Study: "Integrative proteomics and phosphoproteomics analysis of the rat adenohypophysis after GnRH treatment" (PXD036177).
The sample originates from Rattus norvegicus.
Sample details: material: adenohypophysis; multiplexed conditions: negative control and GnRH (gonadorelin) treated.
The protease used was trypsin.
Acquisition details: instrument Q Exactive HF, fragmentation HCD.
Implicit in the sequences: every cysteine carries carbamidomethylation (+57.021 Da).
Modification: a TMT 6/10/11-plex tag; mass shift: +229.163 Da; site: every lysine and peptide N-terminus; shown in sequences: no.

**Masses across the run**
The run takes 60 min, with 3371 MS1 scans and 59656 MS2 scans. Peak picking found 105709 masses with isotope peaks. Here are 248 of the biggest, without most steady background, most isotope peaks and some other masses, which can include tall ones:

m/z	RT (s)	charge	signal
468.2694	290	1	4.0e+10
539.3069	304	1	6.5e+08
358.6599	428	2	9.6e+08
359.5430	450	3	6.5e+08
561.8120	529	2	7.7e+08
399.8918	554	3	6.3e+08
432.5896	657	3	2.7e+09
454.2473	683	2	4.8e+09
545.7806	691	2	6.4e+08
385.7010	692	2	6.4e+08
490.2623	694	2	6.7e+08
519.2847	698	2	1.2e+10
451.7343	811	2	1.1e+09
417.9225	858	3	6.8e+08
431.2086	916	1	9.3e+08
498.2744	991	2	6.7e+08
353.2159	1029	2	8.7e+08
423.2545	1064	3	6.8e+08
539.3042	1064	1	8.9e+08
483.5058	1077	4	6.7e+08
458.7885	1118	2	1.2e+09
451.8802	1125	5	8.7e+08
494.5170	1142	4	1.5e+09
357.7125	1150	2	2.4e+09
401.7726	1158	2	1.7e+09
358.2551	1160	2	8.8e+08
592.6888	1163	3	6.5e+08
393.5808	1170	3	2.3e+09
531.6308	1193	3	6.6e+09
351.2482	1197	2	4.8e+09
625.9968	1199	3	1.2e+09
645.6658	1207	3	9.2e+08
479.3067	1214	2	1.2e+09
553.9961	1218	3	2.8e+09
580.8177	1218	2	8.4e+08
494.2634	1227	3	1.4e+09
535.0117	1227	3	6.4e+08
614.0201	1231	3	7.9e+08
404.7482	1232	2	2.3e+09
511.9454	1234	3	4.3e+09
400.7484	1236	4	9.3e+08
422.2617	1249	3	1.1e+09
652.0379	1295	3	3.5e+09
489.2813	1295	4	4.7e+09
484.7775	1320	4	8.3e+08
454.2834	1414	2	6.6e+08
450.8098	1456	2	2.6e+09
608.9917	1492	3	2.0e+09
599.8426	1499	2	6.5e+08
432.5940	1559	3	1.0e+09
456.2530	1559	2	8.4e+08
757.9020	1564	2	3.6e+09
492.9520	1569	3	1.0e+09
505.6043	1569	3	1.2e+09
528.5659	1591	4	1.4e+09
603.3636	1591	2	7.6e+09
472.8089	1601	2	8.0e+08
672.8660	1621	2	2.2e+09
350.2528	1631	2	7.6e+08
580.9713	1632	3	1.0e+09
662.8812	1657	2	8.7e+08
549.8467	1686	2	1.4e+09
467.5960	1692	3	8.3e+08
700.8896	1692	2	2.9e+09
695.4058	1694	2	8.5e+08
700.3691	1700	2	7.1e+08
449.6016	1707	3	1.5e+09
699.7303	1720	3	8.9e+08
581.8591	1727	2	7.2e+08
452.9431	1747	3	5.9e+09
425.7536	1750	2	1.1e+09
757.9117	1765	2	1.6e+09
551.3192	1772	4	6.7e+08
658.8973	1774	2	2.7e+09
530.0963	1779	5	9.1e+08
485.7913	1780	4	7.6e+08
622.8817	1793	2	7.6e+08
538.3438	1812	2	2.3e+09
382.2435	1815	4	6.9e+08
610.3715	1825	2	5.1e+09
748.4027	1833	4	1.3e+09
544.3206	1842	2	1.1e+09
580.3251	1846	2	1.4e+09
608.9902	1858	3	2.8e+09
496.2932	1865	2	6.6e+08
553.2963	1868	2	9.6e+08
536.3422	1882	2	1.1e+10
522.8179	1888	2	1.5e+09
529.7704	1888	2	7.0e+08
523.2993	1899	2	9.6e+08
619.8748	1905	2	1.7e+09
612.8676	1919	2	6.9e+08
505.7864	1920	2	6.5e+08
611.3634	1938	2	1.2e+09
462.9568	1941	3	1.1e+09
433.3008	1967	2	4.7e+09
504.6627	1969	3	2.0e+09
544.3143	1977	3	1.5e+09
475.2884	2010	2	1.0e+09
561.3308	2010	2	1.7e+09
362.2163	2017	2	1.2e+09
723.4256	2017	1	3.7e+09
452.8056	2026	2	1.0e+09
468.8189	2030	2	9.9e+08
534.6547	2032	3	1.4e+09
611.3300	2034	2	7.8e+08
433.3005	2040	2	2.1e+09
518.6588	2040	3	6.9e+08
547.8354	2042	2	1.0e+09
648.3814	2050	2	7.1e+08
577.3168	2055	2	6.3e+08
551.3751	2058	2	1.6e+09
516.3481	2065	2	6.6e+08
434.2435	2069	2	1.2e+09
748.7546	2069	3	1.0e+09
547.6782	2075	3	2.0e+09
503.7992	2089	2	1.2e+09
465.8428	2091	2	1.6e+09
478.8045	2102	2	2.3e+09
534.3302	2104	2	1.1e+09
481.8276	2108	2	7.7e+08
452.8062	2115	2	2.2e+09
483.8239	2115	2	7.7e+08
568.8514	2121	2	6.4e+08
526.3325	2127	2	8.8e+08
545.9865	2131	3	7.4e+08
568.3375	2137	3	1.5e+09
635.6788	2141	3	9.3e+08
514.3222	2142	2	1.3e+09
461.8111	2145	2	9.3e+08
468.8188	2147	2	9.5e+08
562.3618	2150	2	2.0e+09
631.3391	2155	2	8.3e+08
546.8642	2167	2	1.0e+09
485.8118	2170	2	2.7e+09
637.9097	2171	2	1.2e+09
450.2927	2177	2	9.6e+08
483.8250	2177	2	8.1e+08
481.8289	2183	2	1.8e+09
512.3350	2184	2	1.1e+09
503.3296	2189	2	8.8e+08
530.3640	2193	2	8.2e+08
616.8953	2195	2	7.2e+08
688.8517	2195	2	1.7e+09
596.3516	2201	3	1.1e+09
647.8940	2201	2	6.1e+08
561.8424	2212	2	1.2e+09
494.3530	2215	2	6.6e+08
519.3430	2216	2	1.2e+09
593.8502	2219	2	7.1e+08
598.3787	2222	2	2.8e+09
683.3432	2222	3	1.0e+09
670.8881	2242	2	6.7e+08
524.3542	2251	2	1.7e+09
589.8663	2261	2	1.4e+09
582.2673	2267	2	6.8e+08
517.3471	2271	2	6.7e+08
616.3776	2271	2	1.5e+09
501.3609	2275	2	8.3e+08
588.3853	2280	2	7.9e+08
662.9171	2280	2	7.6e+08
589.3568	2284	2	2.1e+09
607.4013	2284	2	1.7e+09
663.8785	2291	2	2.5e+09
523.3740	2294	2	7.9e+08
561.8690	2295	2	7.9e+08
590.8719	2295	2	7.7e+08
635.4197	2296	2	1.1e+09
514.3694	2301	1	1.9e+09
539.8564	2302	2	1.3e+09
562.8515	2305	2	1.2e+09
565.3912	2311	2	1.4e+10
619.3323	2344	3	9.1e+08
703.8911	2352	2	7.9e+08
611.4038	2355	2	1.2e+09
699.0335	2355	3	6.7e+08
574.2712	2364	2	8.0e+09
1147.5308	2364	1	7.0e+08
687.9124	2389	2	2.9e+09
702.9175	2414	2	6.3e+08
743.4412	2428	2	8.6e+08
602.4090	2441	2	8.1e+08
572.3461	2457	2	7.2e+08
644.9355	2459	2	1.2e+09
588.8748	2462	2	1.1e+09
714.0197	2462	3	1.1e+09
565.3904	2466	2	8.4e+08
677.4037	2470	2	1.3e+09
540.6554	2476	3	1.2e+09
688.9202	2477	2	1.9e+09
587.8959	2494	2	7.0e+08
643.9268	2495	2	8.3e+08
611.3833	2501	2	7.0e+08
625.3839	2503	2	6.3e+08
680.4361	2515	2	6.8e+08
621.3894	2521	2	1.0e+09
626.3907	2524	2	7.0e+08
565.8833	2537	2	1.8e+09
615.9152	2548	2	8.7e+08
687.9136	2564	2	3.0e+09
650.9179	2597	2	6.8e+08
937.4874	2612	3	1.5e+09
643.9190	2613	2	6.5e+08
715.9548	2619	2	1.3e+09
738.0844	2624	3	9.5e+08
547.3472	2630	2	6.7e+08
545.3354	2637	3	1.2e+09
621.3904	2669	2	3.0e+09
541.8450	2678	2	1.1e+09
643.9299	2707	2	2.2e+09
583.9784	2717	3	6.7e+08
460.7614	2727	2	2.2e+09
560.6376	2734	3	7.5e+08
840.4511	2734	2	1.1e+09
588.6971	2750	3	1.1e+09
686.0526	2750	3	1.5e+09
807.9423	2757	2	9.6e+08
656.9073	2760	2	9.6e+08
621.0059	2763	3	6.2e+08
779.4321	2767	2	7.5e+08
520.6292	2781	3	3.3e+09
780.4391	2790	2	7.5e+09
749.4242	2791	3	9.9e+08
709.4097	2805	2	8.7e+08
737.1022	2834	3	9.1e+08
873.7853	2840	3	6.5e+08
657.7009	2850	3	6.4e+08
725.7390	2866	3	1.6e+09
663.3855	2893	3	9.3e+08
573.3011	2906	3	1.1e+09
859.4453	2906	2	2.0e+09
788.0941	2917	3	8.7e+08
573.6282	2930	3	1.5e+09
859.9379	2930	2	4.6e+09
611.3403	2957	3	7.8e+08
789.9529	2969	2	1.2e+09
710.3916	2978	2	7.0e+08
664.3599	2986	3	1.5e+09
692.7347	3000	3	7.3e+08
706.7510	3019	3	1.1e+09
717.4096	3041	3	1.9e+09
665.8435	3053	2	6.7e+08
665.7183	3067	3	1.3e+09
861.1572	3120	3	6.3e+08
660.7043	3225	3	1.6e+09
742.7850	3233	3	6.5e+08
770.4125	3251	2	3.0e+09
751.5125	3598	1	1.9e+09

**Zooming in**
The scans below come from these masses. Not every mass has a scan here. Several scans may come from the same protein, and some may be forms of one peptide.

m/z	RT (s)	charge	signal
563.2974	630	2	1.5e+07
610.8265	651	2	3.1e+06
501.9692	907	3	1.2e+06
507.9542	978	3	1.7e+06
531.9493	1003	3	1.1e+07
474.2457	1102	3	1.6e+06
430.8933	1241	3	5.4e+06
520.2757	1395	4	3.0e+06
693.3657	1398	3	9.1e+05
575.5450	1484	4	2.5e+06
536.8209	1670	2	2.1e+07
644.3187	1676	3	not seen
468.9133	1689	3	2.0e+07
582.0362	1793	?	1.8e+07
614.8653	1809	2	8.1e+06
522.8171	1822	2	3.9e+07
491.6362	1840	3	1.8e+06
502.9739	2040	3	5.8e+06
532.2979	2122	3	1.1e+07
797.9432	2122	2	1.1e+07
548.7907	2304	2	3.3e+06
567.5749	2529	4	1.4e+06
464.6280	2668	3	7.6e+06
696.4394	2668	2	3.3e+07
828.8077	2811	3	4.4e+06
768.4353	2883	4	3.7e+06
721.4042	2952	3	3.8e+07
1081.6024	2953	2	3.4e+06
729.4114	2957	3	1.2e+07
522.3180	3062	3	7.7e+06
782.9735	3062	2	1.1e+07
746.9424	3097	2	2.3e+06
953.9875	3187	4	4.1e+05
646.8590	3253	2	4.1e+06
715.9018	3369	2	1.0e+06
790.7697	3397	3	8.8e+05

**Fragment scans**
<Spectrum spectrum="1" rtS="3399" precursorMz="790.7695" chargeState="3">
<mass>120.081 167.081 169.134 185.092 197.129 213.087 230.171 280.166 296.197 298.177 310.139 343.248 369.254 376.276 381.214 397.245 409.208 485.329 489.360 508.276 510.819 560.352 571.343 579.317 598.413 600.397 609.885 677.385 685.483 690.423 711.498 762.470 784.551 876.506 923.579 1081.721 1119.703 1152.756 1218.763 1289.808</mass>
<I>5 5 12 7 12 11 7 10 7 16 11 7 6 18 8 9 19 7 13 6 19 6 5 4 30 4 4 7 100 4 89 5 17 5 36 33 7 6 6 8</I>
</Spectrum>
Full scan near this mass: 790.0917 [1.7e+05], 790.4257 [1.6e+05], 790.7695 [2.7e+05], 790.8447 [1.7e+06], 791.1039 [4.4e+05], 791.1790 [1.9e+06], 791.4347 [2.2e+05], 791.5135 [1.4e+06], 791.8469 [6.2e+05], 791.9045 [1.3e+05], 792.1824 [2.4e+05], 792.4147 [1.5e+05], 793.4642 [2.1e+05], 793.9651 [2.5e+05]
Peak assignments:
230.171,tag ion
571.343,b_3
876.506,y_8
Best match: NLNPEDIDQLITISGMVIR
Confidence in the match: possible, 60%
Further peaks fit a co-eluting peptide: LAAIIPDPVVAPSIVPVLK, 3+, precursor 790.85. Ions: y_1 376.276, b_3 485.329, y_2 489.360, b_4 598.413, y_4 685.483, b_5 711.498, y_5 784.551, b_7 923.579, y_8 1081.721, b_9 1119.703, y_9 1152.756, b_10 1218.763, b_11 1289.808

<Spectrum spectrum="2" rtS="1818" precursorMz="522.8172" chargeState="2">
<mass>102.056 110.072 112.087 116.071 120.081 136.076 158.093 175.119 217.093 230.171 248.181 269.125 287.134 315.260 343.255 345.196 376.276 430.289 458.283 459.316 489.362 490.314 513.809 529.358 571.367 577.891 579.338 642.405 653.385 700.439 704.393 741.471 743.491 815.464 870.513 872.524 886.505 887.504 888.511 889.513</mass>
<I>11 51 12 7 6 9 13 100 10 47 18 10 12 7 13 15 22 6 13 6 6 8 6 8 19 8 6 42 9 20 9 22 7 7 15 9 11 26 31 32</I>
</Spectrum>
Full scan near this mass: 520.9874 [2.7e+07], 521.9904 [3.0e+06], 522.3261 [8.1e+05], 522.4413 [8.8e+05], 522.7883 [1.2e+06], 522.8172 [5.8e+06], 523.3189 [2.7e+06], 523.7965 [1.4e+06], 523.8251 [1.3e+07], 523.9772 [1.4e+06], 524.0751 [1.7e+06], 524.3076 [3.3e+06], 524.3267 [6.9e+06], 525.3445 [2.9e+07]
Peak assignments:
175.119,y_1
230.171,tag ion
642.405,b_4
741.471,b_5
700.439,y_6
571.367,b_3
345.196,b_1
870.513,b_6
458.283,b_2
158.093,y_1-NH3
287.134,y_2-NH3
112.087,imm R-NH3
102.056,imm E
430.289,a_2
513.809,precursor-H2O²⁺
Best match: DLIAVER
Confidence in the match: confident, 99%

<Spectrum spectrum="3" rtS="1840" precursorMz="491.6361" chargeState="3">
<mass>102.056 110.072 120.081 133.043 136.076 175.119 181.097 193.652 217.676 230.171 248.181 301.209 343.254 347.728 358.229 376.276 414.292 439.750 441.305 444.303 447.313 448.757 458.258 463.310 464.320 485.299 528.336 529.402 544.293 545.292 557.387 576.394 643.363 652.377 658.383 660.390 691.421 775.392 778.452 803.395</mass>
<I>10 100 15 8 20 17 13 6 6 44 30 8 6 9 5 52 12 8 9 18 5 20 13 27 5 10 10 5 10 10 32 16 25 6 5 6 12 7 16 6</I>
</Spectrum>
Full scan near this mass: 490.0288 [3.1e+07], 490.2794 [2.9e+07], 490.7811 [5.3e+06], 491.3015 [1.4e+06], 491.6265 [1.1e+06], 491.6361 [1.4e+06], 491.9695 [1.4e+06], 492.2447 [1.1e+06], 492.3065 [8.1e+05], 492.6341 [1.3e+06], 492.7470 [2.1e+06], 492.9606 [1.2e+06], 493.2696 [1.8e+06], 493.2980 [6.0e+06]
Peak assignments:
110.072,imm H
376.276,y_1
230.171,tag ion
557.387,b_3
463.310,y_2
448.757,b_6²⁺
444.303,b_2
778.452,y_5
576.394,y_3
458.258,y_6²⁺
691.421,y_4
485.299,precursor-H2O³⁺
347.728,b_4²⁺
439.750,b_6-H2O²⁺
343.254,b_1
Best match: LTIHSDLSK with an M+1 precursor
Confidence in the match: confident, 99%

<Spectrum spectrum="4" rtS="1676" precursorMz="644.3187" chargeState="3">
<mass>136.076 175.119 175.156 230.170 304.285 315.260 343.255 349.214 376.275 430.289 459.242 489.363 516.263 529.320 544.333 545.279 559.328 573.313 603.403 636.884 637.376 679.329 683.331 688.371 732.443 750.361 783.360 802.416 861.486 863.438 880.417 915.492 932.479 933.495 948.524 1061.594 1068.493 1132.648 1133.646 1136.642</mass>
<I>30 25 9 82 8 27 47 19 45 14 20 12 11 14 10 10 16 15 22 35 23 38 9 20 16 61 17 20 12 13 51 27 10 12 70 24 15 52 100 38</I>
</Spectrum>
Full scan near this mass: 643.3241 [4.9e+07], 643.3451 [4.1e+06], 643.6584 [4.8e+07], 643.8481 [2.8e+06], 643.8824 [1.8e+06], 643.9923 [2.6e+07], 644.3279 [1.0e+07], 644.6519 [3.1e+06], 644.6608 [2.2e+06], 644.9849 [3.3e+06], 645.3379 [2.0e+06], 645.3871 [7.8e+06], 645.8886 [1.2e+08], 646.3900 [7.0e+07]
Peak assignments:
230.170,tag ion
750.361,b_5
880.417,y_7
679.329,b_4
136.076,imm Y
175.119,y_1
459.242,b_2
783.360,y_6
1068.493,y_9
863.438,b_6
516.263,b_3
932.479,b_7-H2O
Best match: NN(deam)GYAISTPTSEQYR
Confidence in the match: likely, 80%
Not ruled out: N(deam)NGYAISTPTSEQYR, unlikely, 15%
The site of the modification is ambiguous.

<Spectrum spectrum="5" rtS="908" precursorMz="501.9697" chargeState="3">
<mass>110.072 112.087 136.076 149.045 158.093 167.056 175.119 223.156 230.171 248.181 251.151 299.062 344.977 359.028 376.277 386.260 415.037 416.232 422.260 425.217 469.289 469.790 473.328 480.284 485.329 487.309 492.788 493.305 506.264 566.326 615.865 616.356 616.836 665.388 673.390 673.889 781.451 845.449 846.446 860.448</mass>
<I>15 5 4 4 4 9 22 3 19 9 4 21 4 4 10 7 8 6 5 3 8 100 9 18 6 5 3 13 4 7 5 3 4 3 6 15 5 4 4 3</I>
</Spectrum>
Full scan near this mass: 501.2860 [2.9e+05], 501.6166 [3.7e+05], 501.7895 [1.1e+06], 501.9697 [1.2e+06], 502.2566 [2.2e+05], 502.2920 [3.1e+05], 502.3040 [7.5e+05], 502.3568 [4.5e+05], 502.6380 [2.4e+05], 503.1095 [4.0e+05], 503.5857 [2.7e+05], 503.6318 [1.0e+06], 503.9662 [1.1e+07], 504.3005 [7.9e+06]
Peak assignments:
175.119,y_1
230.171,tag ion
566.326,b_7²⁺
615.865,b_8²⁺
112.087,imm R-NH3
158.093,y_1-NH3
860.448,y_8
665.388,b_9²⁺
Best match: GKPESSSVVR
Confidence in the match: likely, 65%

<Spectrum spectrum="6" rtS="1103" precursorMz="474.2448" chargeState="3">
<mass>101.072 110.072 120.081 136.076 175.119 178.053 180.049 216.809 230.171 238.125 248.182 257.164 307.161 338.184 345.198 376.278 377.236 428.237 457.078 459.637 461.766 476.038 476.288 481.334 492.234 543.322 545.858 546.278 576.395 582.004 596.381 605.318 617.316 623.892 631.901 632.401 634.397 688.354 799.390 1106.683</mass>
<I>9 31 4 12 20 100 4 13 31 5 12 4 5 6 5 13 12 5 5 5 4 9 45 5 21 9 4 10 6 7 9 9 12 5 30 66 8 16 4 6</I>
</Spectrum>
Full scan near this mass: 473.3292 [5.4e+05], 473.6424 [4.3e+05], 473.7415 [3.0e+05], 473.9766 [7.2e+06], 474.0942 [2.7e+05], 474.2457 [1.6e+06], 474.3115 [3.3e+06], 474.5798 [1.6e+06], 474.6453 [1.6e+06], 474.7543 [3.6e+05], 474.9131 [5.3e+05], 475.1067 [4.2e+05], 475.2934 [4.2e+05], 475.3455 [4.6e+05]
Peak assignments:
230.171,tag ion
110.072,imm H
492.234,b_2
175.119,y_1
688.354,y_6
136.076,imm Y
617.316,y_5
546.278,y_4
101.072,imm Q
605.318,b_3
338.184,y_2
345.198,b_1
428.237,b_2-CH4SO
238.125,y_3²⁺
799.390,y_7-NH3
Best match: DM(ox)LQAAAHYR
Confidence in the match: confident, 99%

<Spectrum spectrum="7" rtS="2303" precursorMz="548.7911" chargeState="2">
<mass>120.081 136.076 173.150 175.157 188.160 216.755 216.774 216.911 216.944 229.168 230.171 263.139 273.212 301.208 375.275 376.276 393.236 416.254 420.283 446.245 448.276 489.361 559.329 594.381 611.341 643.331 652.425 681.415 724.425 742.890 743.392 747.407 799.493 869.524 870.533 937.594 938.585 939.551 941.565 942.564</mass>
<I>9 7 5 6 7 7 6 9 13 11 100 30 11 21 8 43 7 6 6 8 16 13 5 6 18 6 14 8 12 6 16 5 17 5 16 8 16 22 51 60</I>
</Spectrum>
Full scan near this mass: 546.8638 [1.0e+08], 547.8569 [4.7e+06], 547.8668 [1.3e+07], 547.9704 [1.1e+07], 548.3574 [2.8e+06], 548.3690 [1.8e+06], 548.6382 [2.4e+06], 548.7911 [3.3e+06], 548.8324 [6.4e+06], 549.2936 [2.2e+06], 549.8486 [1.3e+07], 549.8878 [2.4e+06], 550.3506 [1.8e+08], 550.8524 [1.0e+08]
Peak assignments:
230.171,tag ion
263.139,y_2
120.081,imm F
446.245,b_2
559.329,b_3
747.407,b_5
Best match: SEISTSPF
Confidence in the match: possible, 45%

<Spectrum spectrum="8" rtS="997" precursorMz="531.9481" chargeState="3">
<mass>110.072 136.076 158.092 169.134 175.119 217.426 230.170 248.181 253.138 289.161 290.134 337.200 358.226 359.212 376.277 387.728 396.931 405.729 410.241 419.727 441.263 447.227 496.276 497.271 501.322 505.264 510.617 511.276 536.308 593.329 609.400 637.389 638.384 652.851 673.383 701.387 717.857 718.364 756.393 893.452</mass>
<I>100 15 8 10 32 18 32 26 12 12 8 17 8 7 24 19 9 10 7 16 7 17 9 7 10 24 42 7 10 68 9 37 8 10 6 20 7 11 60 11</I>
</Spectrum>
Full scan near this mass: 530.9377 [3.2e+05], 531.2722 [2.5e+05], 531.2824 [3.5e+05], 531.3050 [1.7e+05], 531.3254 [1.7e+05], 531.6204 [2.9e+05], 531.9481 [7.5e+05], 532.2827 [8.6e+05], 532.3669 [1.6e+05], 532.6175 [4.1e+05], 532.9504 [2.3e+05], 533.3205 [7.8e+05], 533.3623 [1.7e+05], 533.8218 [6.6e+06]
Peak assignments:
110.072,imm H
593.329,y_3
756.393,y_4
510.617,precursor-CH4SO³⁺
637.389,b_4-CH4SO
230.170,tag ion
505.264,b_2
376.277,y_1
701.387,b_4
447.227,y_5²⁺
419.727,b_5²⁺
136.076,imm Y
893.452,y_5
536.308,y_2
358.226,b_1
441.263,b_2-CH4SO
Best match: QM(ox)PVHYGCK
Confidence in the match: confident, 99%

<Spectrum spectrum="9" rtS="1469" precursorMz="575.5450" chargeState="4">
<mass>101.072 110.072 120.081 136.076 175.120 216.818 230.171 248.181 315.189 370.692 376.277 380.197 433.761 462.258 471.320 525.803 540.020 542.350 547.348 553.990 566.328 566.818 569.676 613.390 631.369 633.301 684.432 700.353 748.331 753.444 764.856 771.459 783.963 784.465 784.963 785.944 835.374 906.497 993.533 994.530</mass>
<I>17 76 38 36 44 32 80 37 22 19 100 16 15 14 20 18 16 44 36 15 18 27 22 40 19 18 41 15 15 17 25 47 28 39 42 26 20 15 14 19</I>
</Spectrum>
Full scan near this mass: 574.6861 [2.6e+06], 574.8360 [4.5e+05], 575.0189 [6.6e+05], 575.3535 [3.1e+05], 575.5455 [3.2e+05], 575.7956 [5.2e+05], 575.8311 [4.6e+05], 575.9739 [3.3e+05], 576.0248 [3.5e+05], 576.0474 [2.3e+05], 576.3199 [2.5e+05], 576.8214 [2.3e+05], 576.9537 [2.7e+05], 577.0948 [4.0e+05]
Peak assignments:
230.171,tag ion
771.459,b_6
542.350,b_3
175.120,y_1
684.432,b_5
613.390,b_4
764.856,y_16²⁺
471.320,b_2
835.374,y_18-NH3²⁺
633.301,y_6
101.072,imm Q
753.444,b_6-H2O
380.197,PPAN internal
748.331,y_7
Best match: IQAAASPPANATAASDTNAGDR
Confidence in the match: probable, 90%

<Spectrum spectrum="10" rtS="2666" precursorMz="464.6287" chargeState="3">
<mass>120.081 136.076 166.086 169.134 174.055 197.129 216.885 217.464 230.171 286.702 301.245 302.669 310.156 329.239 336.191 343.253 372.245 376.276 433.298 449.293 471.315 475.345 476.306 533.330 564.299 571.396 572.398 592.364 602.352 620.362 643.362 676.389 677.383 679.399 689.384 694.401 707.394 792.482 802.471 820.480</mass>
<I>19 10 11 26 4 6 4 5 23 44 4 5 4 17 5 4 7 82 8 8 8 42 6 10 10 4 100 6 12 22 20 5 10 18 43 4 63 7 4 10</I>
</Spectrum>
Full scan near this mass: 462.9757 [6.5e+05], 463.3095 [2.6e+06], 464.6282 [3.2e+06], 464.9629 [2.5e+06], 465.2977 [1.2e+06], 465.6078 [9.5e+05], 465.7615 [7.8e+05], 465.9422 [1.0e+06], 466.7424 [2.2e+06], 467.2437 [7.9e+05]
Peak assignments:
572.398,y_3
376.276,y_1
707.394,b_5
286.702,y_3²⁺
689.384,b_5-H2O
475.345,y_2
169.134,PV-CO internal
230.171,tag ion
620.362,b_4
120.081,imm F
679.399,a_5
329.239,b_1
602.352,b_4-H2O
533.330,b_3
820.480,b_6
792.482,a_6
197.129,PV internal
592.364,a_4
476.306,b_2
802.471,b_6-H2O
301.245,a_1
Best match: VFGSSLPVK
Confidence in the match: confident, 99%

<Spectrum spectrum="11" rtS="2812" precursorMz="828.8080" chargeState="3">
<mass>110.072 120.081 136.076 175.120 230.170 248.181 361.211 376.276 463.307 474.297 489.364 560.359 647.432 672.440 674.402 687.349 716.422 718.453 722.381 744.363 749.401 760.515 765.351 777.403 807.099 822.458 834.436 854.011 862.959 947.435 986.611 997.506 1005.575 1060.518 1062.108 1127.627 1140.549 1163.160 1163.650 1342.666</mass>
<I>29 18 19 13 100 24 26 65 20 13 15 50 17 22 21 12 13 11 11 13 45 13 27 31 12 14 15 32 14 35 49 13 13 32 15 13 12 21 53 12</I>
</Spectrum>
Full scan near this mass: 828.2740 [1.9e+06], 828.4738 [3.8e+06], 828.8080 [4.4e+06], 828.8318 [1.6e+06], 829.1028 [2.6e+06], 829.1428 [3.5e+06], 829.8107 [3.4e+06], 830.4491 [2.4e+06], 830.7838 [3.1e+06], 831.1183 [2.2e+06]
Peak assignments:
230.170,tag ion
376.276,y_1
986.611,y_7
749.401,b_9²⁺
854.011,y_11²⁺
777.403,b_5
361.211,b_1
672.440,y_8²⁺
120.081,imm F
647.432,y_4
489.364,y_2
1062.108,y_15²⁺
760.515,y_5
1005.575,y_14²⁺
474.297,b_2
1140.549,b_8
Best match: MLTSDSFEKPELSALK with an M+1 precursor
Confidence in the match: confident, 99%

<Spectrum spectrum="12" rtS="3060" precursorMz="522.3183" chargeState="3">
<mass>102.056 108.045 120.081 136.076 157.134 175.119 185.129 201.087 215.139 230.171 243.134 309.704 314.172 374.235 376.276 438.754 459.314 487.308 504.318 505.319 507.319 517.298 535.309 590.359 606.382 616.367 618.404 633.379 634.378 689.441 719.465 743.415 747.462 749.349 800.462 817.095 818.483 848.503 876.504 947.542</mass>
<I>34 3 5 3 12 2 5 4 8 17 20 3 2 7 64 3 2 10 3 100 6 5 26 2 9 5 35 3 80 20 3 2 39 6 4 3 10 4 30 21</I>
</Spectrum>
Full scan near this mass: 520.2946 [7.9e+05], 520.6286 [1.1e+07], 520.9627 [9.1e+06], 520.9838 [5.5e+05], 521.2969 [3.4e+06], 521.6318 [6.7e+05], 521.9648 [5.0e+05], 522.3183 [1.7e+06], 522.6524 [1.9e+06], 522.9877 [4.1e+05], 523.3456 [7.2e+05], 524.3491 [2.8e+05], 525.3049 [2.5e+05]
Peak assignments:
505.319,y_2
634.378,b_4
376.276,y_1
747.462,b_5
618.404,y_3
102.056,imm E
876.504,b_6
535.309,b_3
947.542,b_7
243.134,LE internal
689.441,y_4
230.171,tag ion
157.134,AL-CO internal
818.483,y_5
487.308,y_2-H2O
606.382,a_4
215.139,LE-CO internal
517.298,b_3-H2O
616.367,b_4-H2O
120.081,imm F
185.129,AL internal
201.087,EA internal
309.704,y_3²⁺
719.465,a_5
314.172,LEA internal
Best match: FGTVLEALEK
Confidence in the match: confident, 99%

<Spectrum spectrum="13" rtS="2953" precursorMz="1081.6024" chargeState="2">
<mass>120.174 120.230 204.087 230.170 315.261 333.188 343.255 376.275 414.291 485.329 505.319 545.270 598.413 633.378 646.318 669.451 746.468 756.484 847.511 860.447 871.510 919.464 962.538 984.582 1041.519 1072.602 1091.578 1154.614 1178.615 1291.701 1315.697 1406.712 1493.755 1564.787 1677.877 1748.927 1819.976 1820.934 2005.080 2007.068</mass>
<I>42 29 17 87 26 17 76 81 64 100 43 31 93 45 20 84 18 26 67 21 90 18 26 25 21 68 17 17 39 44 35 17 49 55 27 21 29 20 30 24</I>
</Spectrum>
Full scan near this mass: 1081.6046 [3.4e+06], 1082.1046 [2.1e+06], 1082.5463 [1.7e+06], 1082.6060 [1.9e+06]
Peak assignments:
485.329,b_3
598.413,b_4
871.510,b_7
230.170,tag ion
669.451,b_5
376.275,y_1
343.255,b_1
1072.602,precursor-H2O²⁺
847.511,y_5
414.291,b_2
1564.787,y_12
1493.755,y_11
633.378,y_3
1291.701,y_9
505.319,y_2
1178.615,y_8
1315.697,b_11
1677.877,y_13
962.538,y_6
315.261,a_1
756.484,b_6
1748.927,y_14
746.468,y_4
1406.712,y_10
1091.578,y_7
Best match: LAALASDLSEDTLQEK
Confidence in the match: confident, 99%

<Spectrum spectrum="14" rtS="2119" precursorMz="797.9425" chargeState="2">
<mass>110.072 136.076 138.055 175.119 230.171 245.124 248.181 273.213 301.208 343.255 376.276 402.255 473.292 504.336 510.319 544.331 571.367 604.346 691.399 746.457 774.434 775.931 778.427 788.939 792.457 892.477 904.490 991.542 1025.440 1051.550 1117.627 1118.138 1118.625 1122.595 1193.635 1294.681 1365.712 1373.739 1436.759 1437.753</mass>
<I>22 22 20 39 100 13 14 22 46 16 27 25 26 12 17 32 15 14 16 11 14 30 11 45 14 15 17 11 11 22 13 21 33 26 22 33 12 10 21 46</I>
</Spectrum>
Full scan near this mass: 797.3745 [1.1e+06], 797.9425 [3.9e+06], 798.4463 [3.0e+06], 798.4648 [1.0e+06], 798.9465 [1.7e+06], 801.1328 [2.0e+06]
Peak assignments:
230.171,tag ion
301.208,b_1
788.939,precursor-H2O²⁺
175.119,y_1
1294.681,y_13
544.331,b_4
1122.595,y_11
473.292,b_3
402.255,b_2
273.213,a_1
1051.550,y_10
1193.635,y_12
904.490,y_9
691.399,b_5
892.477,b_7
604.346,y_6
245.124,y_2-NH3
778.427,b_6
991.542,b_8
Best match: ATAAFSNVGTAISR
Confidence in the match: confident, 99%

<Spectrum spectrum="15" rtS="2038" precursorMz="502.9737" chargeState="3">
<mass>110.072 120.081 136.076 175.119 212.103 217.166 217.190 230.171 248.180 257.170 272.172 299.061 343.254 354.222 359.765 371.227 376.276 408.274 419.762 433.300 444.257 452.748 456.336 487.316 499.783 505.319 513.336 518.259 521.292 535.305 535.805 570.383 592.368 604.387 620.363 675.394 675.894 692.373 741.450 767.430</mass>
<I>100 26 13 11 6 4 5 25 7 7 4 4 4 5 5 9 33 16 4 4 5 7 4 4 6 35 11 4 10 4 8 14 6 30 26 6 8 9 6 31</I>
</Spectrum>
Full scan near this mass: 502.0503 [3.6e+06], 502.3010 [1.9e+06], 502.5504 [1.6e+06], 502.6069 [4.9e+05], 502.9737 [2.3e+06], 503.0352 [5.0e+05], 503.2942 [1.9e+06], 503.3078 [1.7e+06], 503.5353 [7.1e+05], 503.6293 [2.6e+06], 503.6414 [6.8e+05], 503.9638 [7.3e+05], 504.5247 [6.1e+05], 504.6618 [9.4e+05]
Peak assignments: nothing assigned
Best match: none found

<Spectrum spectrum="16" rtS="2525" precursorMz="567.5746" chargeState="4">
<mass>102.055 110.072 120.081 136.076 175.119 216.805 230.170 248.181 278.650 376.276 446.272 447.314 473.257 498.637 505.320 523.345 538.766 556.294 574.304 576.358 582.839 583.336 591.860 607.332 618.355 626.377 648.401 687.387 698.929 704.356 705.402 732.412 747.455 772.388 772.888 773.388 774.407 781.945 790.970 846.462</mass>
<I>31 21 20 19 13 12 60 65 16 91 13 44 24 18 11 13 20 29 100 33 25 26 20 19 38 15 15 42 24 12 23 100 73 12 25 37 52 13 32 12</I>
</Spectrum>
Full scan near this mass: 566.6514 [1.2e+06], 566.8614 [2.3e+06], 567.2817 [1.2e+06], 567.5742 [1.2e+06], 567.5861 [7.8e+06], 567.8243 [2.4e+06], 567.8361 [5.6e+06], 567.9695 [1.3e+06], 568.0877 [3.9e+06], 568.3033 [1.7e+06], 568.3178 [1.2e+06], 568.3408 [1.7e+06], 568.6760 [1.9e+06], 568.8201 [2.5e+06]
Peak assignments:
732.412,b_9²⁺
376.276,y_1
230.170,tag ion
447.314,y_2
687.387,y_4-H2O
618.355,b_7²⁺
576.358,y_3
102.055,imm E
583.336,b_6²⁺ isotope
582.839,b_6²⁺
705.402,y_4
120.081,imm F
781.945,b_10²⁺
846.462,b_11²⁺
Best match: FSDKVEAIDVEEAK
Confidence in the match: confident, 99%

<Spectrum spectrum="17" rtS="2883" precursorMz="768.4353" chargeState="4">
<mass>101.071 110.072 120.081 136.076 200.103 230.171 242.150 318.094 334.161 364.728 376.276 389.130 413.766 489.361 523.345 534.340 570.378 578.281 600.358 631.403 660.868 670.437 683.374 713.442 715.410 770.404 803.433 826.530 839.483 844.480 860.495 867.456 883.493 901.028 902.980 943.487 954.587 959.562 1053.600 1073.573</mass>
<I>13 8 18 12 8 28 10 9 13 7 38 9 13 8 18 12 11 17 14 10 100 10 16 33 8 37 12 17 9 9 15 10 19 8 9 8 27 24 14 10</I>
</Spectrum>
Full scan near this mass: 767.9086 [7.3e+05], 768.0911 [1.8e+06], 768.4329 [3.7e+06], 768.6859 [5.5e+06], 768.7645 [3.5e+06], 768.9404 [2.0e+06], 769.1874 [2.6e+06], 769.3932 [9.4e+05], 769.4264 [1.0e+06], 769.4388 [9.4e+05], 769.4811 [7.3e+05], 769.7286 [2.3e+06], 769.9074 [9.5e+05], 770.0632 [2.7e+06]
Peak assignments:
660.868,y_9²⁺
376.276,y_1
713.442,b_4
230.171,tag ion
954.587,b_6
120.081,imm F
826.530,b_5
600.358,b_3
101.071,imm Q
803.433,y_12²⁺
867.456,y_13²⁺
242.150,LQ internal
902.980,y_14²⁺
110.072,imm H
489.361,y_2
200.103,AQ internal
Best match: QLEILQLAQAQGLDPPSHHFELK
Confidence in the match: probable, 90%

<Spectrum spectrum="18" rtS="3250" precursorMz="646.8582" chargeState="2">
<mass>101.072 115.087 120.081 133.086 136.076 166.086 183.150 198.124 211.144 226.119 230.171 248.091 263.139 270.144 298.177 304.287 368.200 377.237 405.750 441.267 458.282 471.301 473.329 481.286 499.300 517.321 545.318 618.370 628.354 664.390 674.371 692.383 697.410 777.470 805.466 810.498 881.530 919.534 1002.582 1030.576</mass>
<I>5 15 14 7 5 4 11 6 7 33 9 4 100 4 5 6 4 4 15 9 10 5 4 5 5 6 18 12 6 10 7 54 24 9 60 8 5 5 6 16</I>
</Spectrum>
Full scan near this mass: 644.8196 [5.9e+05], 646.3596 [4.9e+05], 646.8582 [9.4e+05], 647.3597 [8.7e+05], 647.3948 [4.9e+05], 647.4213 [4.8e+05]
Peak assignments:
263.139,y_2
805.466,b_5
692.383,b_4
226.119,PQ internal
545.318,b_3
1030.576,b_7
120.081,imm F
183.150,LP-CO internal
664.390,a_4
458.282,b_2
230.171,tag ion
777.470,a_5
211.144,LP internal
674.371,b_4-H2O
517.321,a_3
1002.582,a_7
198.124,PQ-CO internal
101.072,imm Q
166.086,y_1
Best match: VESFLPQPF
Confidence in the match: confident, 99%

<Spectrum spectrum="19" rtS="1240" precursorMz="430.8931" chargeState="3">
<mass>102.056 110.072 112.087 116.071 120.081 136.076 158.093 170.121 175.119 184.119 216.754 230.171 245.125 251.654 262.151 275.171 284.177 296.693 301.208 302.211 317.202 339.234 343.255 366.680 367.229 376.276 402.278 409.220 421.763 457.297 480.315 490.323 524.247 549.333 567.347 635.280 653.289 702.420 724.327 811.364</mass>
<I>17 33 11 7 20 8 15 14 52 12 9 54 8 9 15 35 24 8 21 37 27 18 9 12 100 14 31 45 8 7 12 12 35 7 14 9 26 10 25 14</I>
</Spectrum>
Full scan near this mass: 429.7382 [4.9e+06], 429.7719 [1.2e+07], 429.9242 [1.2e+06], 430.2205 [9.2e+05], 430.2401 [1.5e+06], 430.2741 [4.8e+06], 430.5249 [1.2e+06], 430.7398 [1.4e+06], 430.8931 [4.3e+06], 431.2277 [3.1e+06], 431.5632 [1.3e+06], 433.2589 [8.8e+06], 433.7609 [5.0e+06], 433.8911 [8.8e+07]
Peak assignments:
367.229,b_1
230.171,tag ion
175.119,y_1
409.220,y_3
524.247,y_4
275.171,b_3-H2O²⁺
110.072,imm H
653.289,y_5
724.327,y_6
284.177,b_3²⁺
120.081,imm F
339.234,a_1
102.056,imm E
262.151,y_2
158.093,y_1-NH3
811.364,y_7
567.347,b_3
480.315,b_2
184.119,b_1²⁺
112.087,imm R-NH3
635.280,y_5-H2O
245.125,y_2-NH3
549.333,b_3-H2O
Best match: HLSAEDFSR
Confidence in the match: confident, 99%

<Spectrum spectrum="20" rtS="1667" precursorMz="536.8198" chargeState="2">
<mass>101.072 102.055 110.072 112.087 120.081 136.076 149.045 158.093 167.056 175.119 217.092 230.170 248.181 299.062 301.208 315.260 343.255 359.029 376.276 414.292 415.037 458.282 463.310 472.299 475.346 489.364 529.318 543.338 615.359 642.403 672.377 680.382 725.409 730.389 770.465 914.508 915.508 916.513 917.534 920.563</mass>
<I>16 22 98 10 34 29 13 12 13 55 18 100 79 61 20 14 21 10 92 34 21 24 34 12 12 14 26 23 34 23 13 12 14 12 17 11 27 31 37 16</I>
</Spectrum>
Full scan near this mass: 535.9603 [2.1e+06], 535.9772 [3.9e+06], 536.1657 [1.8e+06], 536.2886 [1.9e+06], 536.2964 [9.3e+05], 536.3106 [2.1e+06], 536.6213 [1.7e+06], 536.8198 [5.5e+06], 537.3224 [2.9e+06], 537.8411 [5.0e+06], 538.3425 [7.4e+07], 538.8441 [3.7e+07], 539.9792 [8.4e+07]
Peak assignments:
230.170,tag ion
175.119,y_1
615.359,y_5
529.318,b_3
458.282,b_2
642.403,b_4
343.255,b_1
770.465,b_5
101.072,imm Q
315.260,a_1
158.093,y_1-NH3
730.389,y_6
112.087,imm R-NH3
Best match: LDALQQR
Confidence in the match: probable, 90%

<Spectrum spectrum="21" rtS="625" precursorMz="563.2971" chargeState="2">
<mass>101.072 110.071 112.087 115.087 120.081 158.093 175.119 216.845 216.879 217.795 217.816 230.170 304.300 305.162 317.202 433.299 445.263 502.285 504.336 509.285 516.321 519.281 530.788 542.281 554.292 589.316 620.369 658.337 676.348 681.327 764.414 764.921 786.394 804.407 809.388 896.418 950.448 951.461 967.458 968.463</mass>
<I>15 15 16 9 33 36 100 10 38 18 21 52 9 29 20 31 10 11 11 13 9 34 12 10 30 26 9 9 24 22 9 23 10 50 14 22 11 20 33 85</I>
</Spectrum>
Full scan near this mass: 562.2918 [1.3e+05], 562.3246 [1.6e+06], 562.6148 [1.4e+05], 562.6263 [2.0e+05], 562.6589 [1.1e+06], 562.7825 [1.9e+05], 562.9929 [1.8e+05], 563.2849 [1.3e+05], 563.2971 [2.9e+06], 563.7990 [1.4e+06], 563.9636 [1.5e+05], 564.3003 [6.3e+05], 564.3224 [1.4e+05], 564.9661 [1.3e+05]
Peak assignments:
175.119,y_1
230.170,tag ion
804.407,b_6
158.093,y_1-NH3
120.081,imm F
554.292,precursor-H2O²⁺
305.162,y_2-NH3
589.316,b_4
676.348,b_5
681.327,y_6
317.202,b_1
112.087,imm R-NH3
101.072,imm Q
809.388,y_7
502.285,b_3
786.394,b_6-H2O
445.263,b_2
658.337,b_5-H2O
Best match: SQGSSQFR
Confidence in the match: confident, 99%

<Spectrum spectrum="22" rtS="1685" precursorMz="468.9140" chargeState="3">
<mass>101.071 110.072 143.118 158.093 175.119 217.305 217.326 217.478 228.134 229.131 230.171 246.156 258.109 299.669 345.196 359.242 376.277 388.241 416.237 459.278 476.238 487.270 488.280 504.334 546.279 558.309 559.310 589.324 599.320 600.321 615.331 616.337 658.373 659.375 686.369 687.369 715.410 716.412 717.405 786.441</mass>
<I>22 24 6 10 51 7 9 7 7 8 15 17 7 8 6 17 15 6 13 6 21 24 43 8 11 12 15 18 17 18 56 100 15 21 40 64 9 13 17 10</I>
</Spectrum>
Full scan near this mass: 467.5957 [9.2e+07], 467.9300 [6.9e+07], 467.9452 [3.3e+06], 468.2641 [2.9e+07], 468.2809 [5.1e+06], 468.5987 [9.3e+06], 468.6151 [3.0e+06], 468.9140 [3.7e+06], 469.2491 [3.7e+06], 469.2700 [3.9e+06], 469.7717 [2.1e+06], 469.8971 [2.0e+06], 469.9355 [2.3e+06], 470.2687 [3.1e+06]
Compared with scan 6, the neutral mass is about 15.99 Da lighter. The peaks in common include that scan's b_1, y_1 and y_4. Shifted by that mass: scan 6's b_2 to 476.238, b_3 to 589.324.
Peak assignments:
175.119,y_1
110.072,imm H
101.071,imm Q
476.238,b_2
589.324,b_3
230.171,tag ion
546.279,y_4
158.093,y_1-NH3
345.196,b_1
Best match: DMLQAAAHYR
Confidence in the match: confident, 99%
Further peaks fit a co-eluting peptide: GEAAGAVQELAR, 3+, precursor 467.60. Ions: y_2 246.156, y_3 359.242, b_2 416.237, b_3 487.270, y_4 488.280, b_4 558.309, b_5 615.331, b_6 686.369, y_6 715.410

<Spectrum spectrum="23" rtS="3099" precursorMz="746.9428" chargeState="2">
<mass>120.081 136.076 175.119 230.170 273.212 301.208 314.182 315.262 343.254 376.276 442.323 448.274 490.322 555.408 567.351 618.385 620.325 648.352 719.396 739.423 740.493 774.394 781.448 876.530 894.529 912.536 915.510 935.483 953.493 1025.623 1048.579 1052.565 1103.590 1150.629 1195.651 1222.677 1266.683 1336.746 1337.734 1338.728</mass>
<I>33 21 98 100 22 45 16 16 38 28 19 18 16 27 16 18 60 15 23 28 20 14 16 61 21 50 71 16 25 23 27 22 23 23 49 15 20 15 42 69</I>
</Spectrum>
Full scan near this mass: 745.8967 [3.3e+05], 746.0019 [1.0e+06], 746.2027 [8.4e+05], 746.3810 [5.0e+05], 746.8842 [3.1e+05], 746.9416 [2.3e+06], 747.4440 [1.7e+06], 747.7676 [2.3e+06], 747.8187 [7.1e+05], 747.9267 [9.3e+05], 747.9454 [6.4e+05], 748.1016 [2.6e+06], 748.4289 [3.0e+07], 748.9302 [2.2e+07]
Peak assignments:
230.170,tag ion
175.119,y_1
343.254,b_1
120.081,imm F
1150.629,y_9
136.076,imm Y
894.529,b_5
618.385,b_3
781.448,b_4
490.322,b_2
315.262,a_1
Best match: IFQYLPLVDR
Confidence in the match: probable, 85%

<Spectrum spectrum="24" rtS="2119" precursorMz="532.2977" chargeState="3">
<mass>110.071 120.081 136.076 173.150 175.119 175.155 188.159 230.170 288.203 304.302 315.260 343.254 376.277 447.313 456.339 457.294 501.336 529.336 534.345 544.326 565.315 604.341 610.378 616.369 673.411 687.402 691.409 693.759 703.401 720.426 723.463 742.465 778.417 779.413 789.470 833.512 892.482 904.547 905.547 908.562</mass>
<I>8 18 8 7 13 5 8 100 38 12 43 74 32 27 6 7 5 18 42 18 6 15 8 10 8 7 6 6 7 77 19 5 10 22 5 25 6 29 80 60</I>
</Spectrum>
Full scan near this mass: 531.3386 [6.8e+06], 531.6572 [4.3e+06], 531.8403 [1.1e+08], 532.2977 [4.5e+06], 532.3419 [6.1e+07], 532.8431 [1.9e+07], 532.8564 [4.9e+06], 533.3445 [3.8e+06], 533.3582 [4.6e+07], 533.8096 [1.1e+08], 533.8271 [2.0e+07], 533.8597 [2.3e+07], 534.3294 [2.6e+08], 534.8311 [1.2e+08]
The same neutral mass as scan 14, in a different charge state and at about the same time. Recurring here: scan 14's b_4, b_5, b_6, b_7, y_1 and y_6.
Peak assignments:
230.170,tag ion
544.326,b_4
120.081,imm F
604.341,y_6
175.119,y_1
778.417,b_6
703.401,y_7
892.482,b_7
691.409,b_5
Best match: ATAAFSNVGTAISR
Confidence in the match: probable, 90%

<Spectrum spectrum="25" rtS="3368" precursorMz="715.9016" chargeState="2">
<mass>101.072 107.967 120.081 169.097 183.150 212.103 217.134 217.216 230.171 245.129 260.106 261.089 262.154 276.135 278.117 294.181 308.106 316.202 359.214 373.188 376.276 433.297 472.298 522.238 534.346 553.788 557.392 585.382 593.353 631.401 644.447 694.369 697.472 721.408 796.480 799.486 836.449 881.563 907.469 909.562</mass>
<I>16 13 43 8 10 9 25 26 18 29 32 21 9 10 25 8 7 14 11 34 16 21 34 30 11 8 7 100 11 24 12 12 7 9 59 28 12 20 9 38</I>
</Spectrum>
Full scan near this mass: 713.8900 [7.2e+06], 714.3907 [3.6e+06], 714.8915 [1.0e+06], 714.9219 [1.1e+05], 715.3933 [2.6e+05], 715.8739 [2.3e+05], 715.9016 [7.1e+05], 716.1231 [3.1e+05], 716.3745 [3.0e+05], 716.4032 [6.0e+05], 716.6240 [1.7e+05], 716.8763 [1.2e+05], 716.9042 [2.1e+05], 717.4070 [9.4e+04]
Peak assignments:
585.382,b_3
796.480,b_5
120.081,imm F
909.562,b_6
472.298,b_2
373.188,PFQ internal
260.106,y_2-H2O
522.238,y_4
245.129,PF internal
278.117,y_2
217.134,PF-CO internal
261.089,y_2-NH3
881.563,a_6
230.171,tag ion
101.072,imm Q
359.214,b_1
276.135,FQ internal
212.103,PN internal
557.392,a_3
Best match: ELIPNIPFQM
Confidence in the match: confident, 99%

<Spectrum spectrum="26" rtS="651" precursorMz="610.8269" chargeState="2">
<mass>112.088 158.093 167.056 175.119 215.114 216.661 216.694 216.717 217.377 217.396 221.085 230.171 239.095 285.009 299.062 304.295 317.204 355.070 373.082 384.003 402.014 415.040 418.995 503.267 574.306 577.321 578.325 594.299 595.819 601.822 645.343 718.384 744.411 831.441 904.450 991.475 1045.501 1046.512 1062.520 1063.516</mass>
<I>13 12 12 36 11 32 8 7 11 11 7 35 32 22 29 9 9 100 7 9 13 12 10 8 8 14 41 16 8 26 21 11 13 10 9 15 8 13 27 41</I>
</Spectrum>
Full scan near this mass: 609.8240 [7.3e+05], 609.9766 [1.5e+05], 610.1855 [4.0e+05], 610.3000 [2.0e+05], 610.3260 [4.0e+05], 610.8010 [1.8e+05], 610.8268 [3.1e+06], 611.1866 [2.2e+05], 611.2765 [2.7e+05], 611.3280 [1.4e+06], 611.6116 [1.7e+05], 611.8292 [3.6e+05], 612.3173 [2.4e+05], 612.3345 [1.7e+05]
Peak assignments:
175.119,y_1
230.171,tag ion
601.822,precursor-H2O²⁺
645.343,b_5
744.411,b_6
112.088,imm R-NH3
158.093,y_1-NH3
718.384,y_8
215.114,y_2-NH3
831.441,b_7
904.450,y_10
317.204,b_1
574.306,b_4
503.267,b_3
Best match: SGEAAVSSAGR
Confidence in the match: confident, 99%

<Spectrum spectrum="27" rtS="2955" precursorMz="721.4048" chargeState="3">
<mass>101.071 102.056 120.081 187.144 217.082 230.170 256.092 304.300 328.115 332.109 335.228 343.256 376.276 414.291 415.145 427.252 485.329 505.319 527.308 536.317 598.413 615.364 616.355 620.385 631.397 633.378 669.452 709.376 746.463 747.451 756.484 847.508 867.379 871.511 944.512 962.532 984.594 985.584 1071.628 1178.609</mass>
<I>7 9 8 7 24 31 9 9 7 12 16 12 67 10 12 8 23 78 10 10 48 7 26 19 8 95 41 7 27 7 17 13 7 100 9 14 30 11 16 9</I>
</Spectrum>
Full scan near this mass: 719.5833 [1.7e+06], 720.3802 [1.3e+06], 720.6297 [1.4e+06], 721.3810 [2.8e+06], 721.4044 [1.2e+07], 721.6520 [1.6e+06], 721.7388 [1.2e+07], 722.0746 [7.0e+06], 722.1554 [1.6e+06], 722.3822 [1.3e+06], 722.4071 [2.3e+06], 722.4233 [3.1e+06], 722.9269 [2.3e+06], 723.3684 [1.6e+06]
Same neutral mass as scan 13, at another charge and at about the same time. The peaks in common include that scan's b_7, y_1, y_2, y_3, y_4, y_5, y_6 and y_8.
Peak assignments:
871.511,b_7
633.378,y_3
505.319,y_2
376.276,y_1
598.413,b_4
669.452,b_5
230.170,tag ion
984.594,b_8
746.463,y_4
616.355,y_3-NH3
217.082,SE internal
485.329,b_3
756.484,b_6
1071.628,b_9
962.532,y_6
847.508,y_5
343.256,b_1
332.109,SED internal
414.291,b_2
102.056,imm E
1178.609,y_8
615.364,y_3-H2O
101.071,imm Q
Best match: LAALASDLSEDTLQEK
Confidence in the match: confident, 99%

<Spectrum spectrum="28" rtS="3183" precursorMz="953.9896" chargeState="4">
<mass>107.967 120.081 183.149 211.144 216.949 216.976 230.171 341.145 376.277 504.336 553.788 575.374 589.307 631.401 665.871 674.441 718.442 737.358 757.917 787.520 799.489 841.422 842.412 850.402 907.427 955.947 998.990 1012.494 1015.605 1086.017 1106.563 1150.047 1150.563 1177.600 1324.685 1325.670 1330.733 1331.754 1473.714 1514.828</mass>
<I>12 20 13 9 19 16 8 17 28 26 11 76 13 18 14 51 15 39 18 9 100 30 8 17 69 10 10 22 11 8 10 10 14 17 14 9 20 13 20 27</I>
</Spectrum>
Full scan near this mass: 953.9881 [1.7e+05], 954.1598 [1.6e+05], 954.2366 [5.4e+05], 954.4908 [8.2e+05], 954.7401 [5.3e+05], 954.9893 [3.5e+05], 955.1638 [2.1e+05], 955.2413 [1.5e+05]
Peak assignments:
575.374,y_3
907.427,b_13²⁺
674.441,y_4
737.358,b_10²⁺
376.277,y_1
1514.828,y_12
504.336,y_2
1012.494,b_15²⁺
1473.714,b_10
120.081,imm F
1330.733,y_10
757.917,y_12²⁺
850.402,b_12²⁺
341.145,PEN internal
718.442,b_4
665.871,y_10²⁺
183.149,PL-CO internal
1015.605,y_7
955.947,b_14²⁺
1150.047,b_17²⁺
211.144,PL internal
787.520,y_5
230.171,tag ion
1086.017,b_16²⁺
Best match: FILDGWHEMDPENPLFQPSPSMNNLVAQK
Confidence in the match: confident, 99%

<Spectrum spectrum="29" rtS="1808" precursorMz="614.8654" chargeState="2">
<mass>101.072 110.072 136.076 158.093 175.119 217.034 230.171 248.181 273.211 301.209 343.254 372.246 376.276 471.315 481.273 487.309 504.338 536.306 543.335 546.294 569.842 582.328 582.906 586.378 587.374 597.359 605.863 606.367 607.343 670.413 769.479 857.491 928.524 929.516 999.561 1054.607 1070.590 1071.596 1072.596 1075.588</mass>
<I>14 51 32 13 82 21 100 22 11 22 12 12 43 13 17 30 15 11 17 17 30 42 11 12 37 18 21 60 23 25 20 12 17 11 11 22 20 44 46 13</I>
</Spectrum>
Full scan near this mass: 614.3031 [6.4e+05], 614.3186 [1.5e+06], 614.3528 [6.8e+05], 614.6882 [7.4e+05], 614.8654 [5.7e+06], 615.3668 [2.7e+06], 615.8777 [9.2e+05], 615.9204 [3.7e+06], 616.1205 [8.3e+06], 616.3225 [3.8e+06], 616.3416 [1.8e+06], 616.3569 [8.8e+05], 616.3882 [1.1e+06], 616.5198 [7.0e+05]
Peak assignments:
230.171,tag ion
175.119,y_1
670.413,b_5
301.209,b_1
1054.607,b_9
605.863,precursor-H2O²⁺
769.479,b_6
928.524,y_9
101.072,imm Q
471.315,b_3
158.093,y_1-NH3
857.491,y_8
372.246,b_2
273.211,a_1
Best match: AAVAQVIGDR
Confidence in the match: confident, 99%

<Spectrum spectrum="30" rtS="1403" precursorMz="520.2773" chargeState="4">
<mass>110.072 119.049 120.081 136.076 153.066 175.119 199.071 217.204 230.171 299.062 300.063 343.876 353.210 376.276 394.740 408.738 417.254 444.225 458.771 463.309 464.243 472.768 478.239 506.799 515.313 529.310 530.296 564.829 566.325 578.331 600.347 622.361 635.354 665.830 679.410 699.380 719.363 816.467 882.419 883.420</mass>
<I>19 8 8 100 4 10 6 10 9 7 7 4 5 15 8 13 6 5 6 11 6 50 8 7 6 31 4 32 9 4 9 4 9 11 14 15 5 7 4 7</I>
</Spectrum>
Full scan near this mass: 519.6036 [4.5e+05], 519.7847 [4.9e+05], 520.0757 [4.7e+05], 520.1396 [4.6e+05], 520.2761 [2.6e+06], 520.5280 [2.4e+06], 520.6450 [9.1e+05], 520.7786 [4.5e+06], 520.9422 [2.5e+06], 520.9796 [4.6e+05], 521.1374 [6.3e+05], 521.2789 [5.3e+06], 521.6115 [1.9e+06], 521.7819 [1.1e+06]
Peak assignments:
110.072,imm H
376.276,y_1
665.830,b_9²⁺
463.309,y_2
230.171,tag ion
635.354,y_4
478.239,b_6²⁺
120.081,imm F
464.243,b_2-NH3
444.225,b_9³⁺
578.331,y_3
Best match: NHAHEHFLDLGDSK
Confidence in the match: probable, 90%

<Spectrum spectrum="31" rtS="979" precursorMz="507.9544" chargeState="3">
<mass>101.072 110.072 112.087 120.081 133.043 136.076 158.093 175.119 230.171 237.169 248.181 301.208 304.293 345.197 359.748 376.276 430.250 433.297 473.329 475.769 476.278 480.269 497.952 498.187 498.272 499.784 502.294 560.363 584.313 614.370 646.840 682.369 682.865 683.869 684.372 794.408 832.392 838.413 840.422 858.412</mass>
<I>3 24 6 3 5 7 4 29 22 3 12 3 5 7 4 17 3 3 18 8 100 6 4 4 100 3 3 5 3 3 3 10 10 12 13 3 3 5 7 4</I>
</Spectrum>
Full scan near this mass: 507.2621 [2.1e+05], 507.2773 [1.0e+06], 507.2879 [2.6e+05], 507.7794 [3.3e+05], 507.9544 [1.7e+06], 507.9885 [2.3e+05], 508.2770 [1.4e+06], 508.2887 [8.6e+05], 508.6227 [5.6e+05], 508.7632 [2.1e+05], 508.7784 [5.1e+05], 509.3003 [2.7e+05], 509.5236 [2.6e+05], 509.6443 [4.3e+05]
Peak assignments:
230.171,tag ion
473.329,y_2
376.276,y_1
112.087,imm R-NH3
560.363,y_3
133.043,imm C(cam)
832.392,b_5-NH3
237.169,y_2²⁺
Best match: SRECSLSPK
Confidence in the match: possible, 45%

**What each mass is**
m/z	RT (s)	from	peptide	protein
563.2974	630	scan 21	SQGSSQFR	Ppp2r5a
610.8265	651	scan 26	SGEAAVSSAGR	Phip
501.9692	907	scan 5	GKPESSSVVR (uncertain)	Phip, if the peptide is right
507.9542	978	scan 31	SRECSLSPK (only a guess)	Dmtn, if the peptide is right
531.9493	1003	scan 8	QM(ox)PVHYGCK	Bckdha
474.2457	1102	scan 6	DM(ox)LQAAAHYR	Nup133
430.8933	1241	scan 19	HLSAEDFSR	Dmtn
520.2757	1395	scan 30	NHAHEHFLDLGDSK	Phip
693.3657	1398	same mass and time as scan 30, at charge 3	NHAHEHFLDLGDSK	Phip
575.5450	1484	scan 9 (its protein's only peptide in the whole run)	IQAAASPPANATAASDTNAGDR	Gsk3b (rests on one peptide)
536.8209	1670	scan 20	LDALQQR	Cc2d1b
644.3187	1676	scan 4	NN(deam)GYAISTPTSEQYR (site uncertain)	Bckdha
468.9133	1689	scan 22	DMLQAAAHYR	Nup133
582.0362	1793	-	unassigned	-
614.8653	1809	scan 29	AAVAQVIGDR	Naaa
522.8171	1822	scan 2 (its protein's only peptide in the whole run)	DLIAVER	Ngly1 (rests on one peptide)
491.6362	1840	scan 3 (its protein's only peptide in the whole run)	LTIHSDLSK with an M+1 precursor	Tubgcp5 (rests on one peptide)
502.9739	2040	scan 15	unassigned	-
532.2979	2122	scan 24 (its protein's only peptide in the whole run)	ATAAFSNVGTAISR	Tpd52l1 (rests on one peptide)
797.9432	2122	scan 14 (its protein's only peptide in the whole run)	ATAAFSNVGTAISR	Tpd52l1 (rests on one peptide)
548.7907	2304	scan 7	SEISTSPF (only a guess)	Phip, if the peptide is right
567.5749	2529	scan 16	FSDKVEAIDVEEAK	Mcm4
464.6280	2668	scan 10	VFGSSLPVK	Nup133
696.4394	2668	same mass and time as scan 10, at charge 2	VFGSSLPVK	Nup133
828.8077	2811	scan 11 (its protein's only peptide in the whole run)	MLTSDSFEKPELSALK with an M+1 precursor	Trmt5 (rests on one peptide)
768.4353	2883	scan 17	QLEILQLAQAQGLDPPSHHFELK	Cc2d1b
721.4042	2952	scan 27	LAALASDLSEDTLQEK	Nup133
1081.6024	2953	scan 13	LAALASDLSEDTLQEK	Nup133
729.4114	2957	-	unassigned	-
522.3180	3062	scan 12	FGTVLEALEK	Cc2d1b
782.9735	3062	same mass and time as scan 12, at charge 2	FGTVLEALEK	Cc2d1b
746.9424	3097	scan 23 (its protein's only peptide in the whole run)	IFQYLPLVDR	Fbxl21 (rests on one peptide)
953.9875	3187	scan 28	FILDGWHEMDPENPLFQPSPSMNNLVAQK	Hadh
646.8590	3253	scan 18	VESFLPQPF	Naaa
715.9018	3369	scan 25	ELIPNIPFQM	Pc
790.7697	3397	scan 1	NLNPEDIDQLITISGMVIR (uncertain)	Mcm4, if the peptide is right

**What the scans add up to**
- Scans 4 and 8: 2 peptides of 2-oxoisovalerate dehydrogenase subunit alpha, mitochondrial (Bckdha, P11960). These scans cover residues 186-194 and 262-276 of its 441 residues.
- Scans 6, 10, 13, 22 and 27: 3 peptides of Nuclear pore complex protein Nup133 (Nup133, D3Z8B2). These scans cover residues 82-90, 732-741 and 974-989 of its 1154 residues.
- Scans 12, 17 and 20: 3 peptides of Coiled-coil and C2 domain-containing protein 1B (Cc2d1b, Q5FVK6). These scans cover residues 315-324, 385-391 and 655-677 of its 850 residues.
- Scans 18 and 29: 2 peptides of N-acylethanolamine-hydrolyzing acid amidase (Naaa, Q5KTC7). These scans cover residues 67-76 and 92-100 of its 362 residues.
- Scans 26 and 30: 2 peptides of Pleckstrin homology domain interacting protein (Phip, F1M3B3). These scans cover residues 659-669 and 774-787 of its 1830 residues. Scans 5 and 7 may belong here too.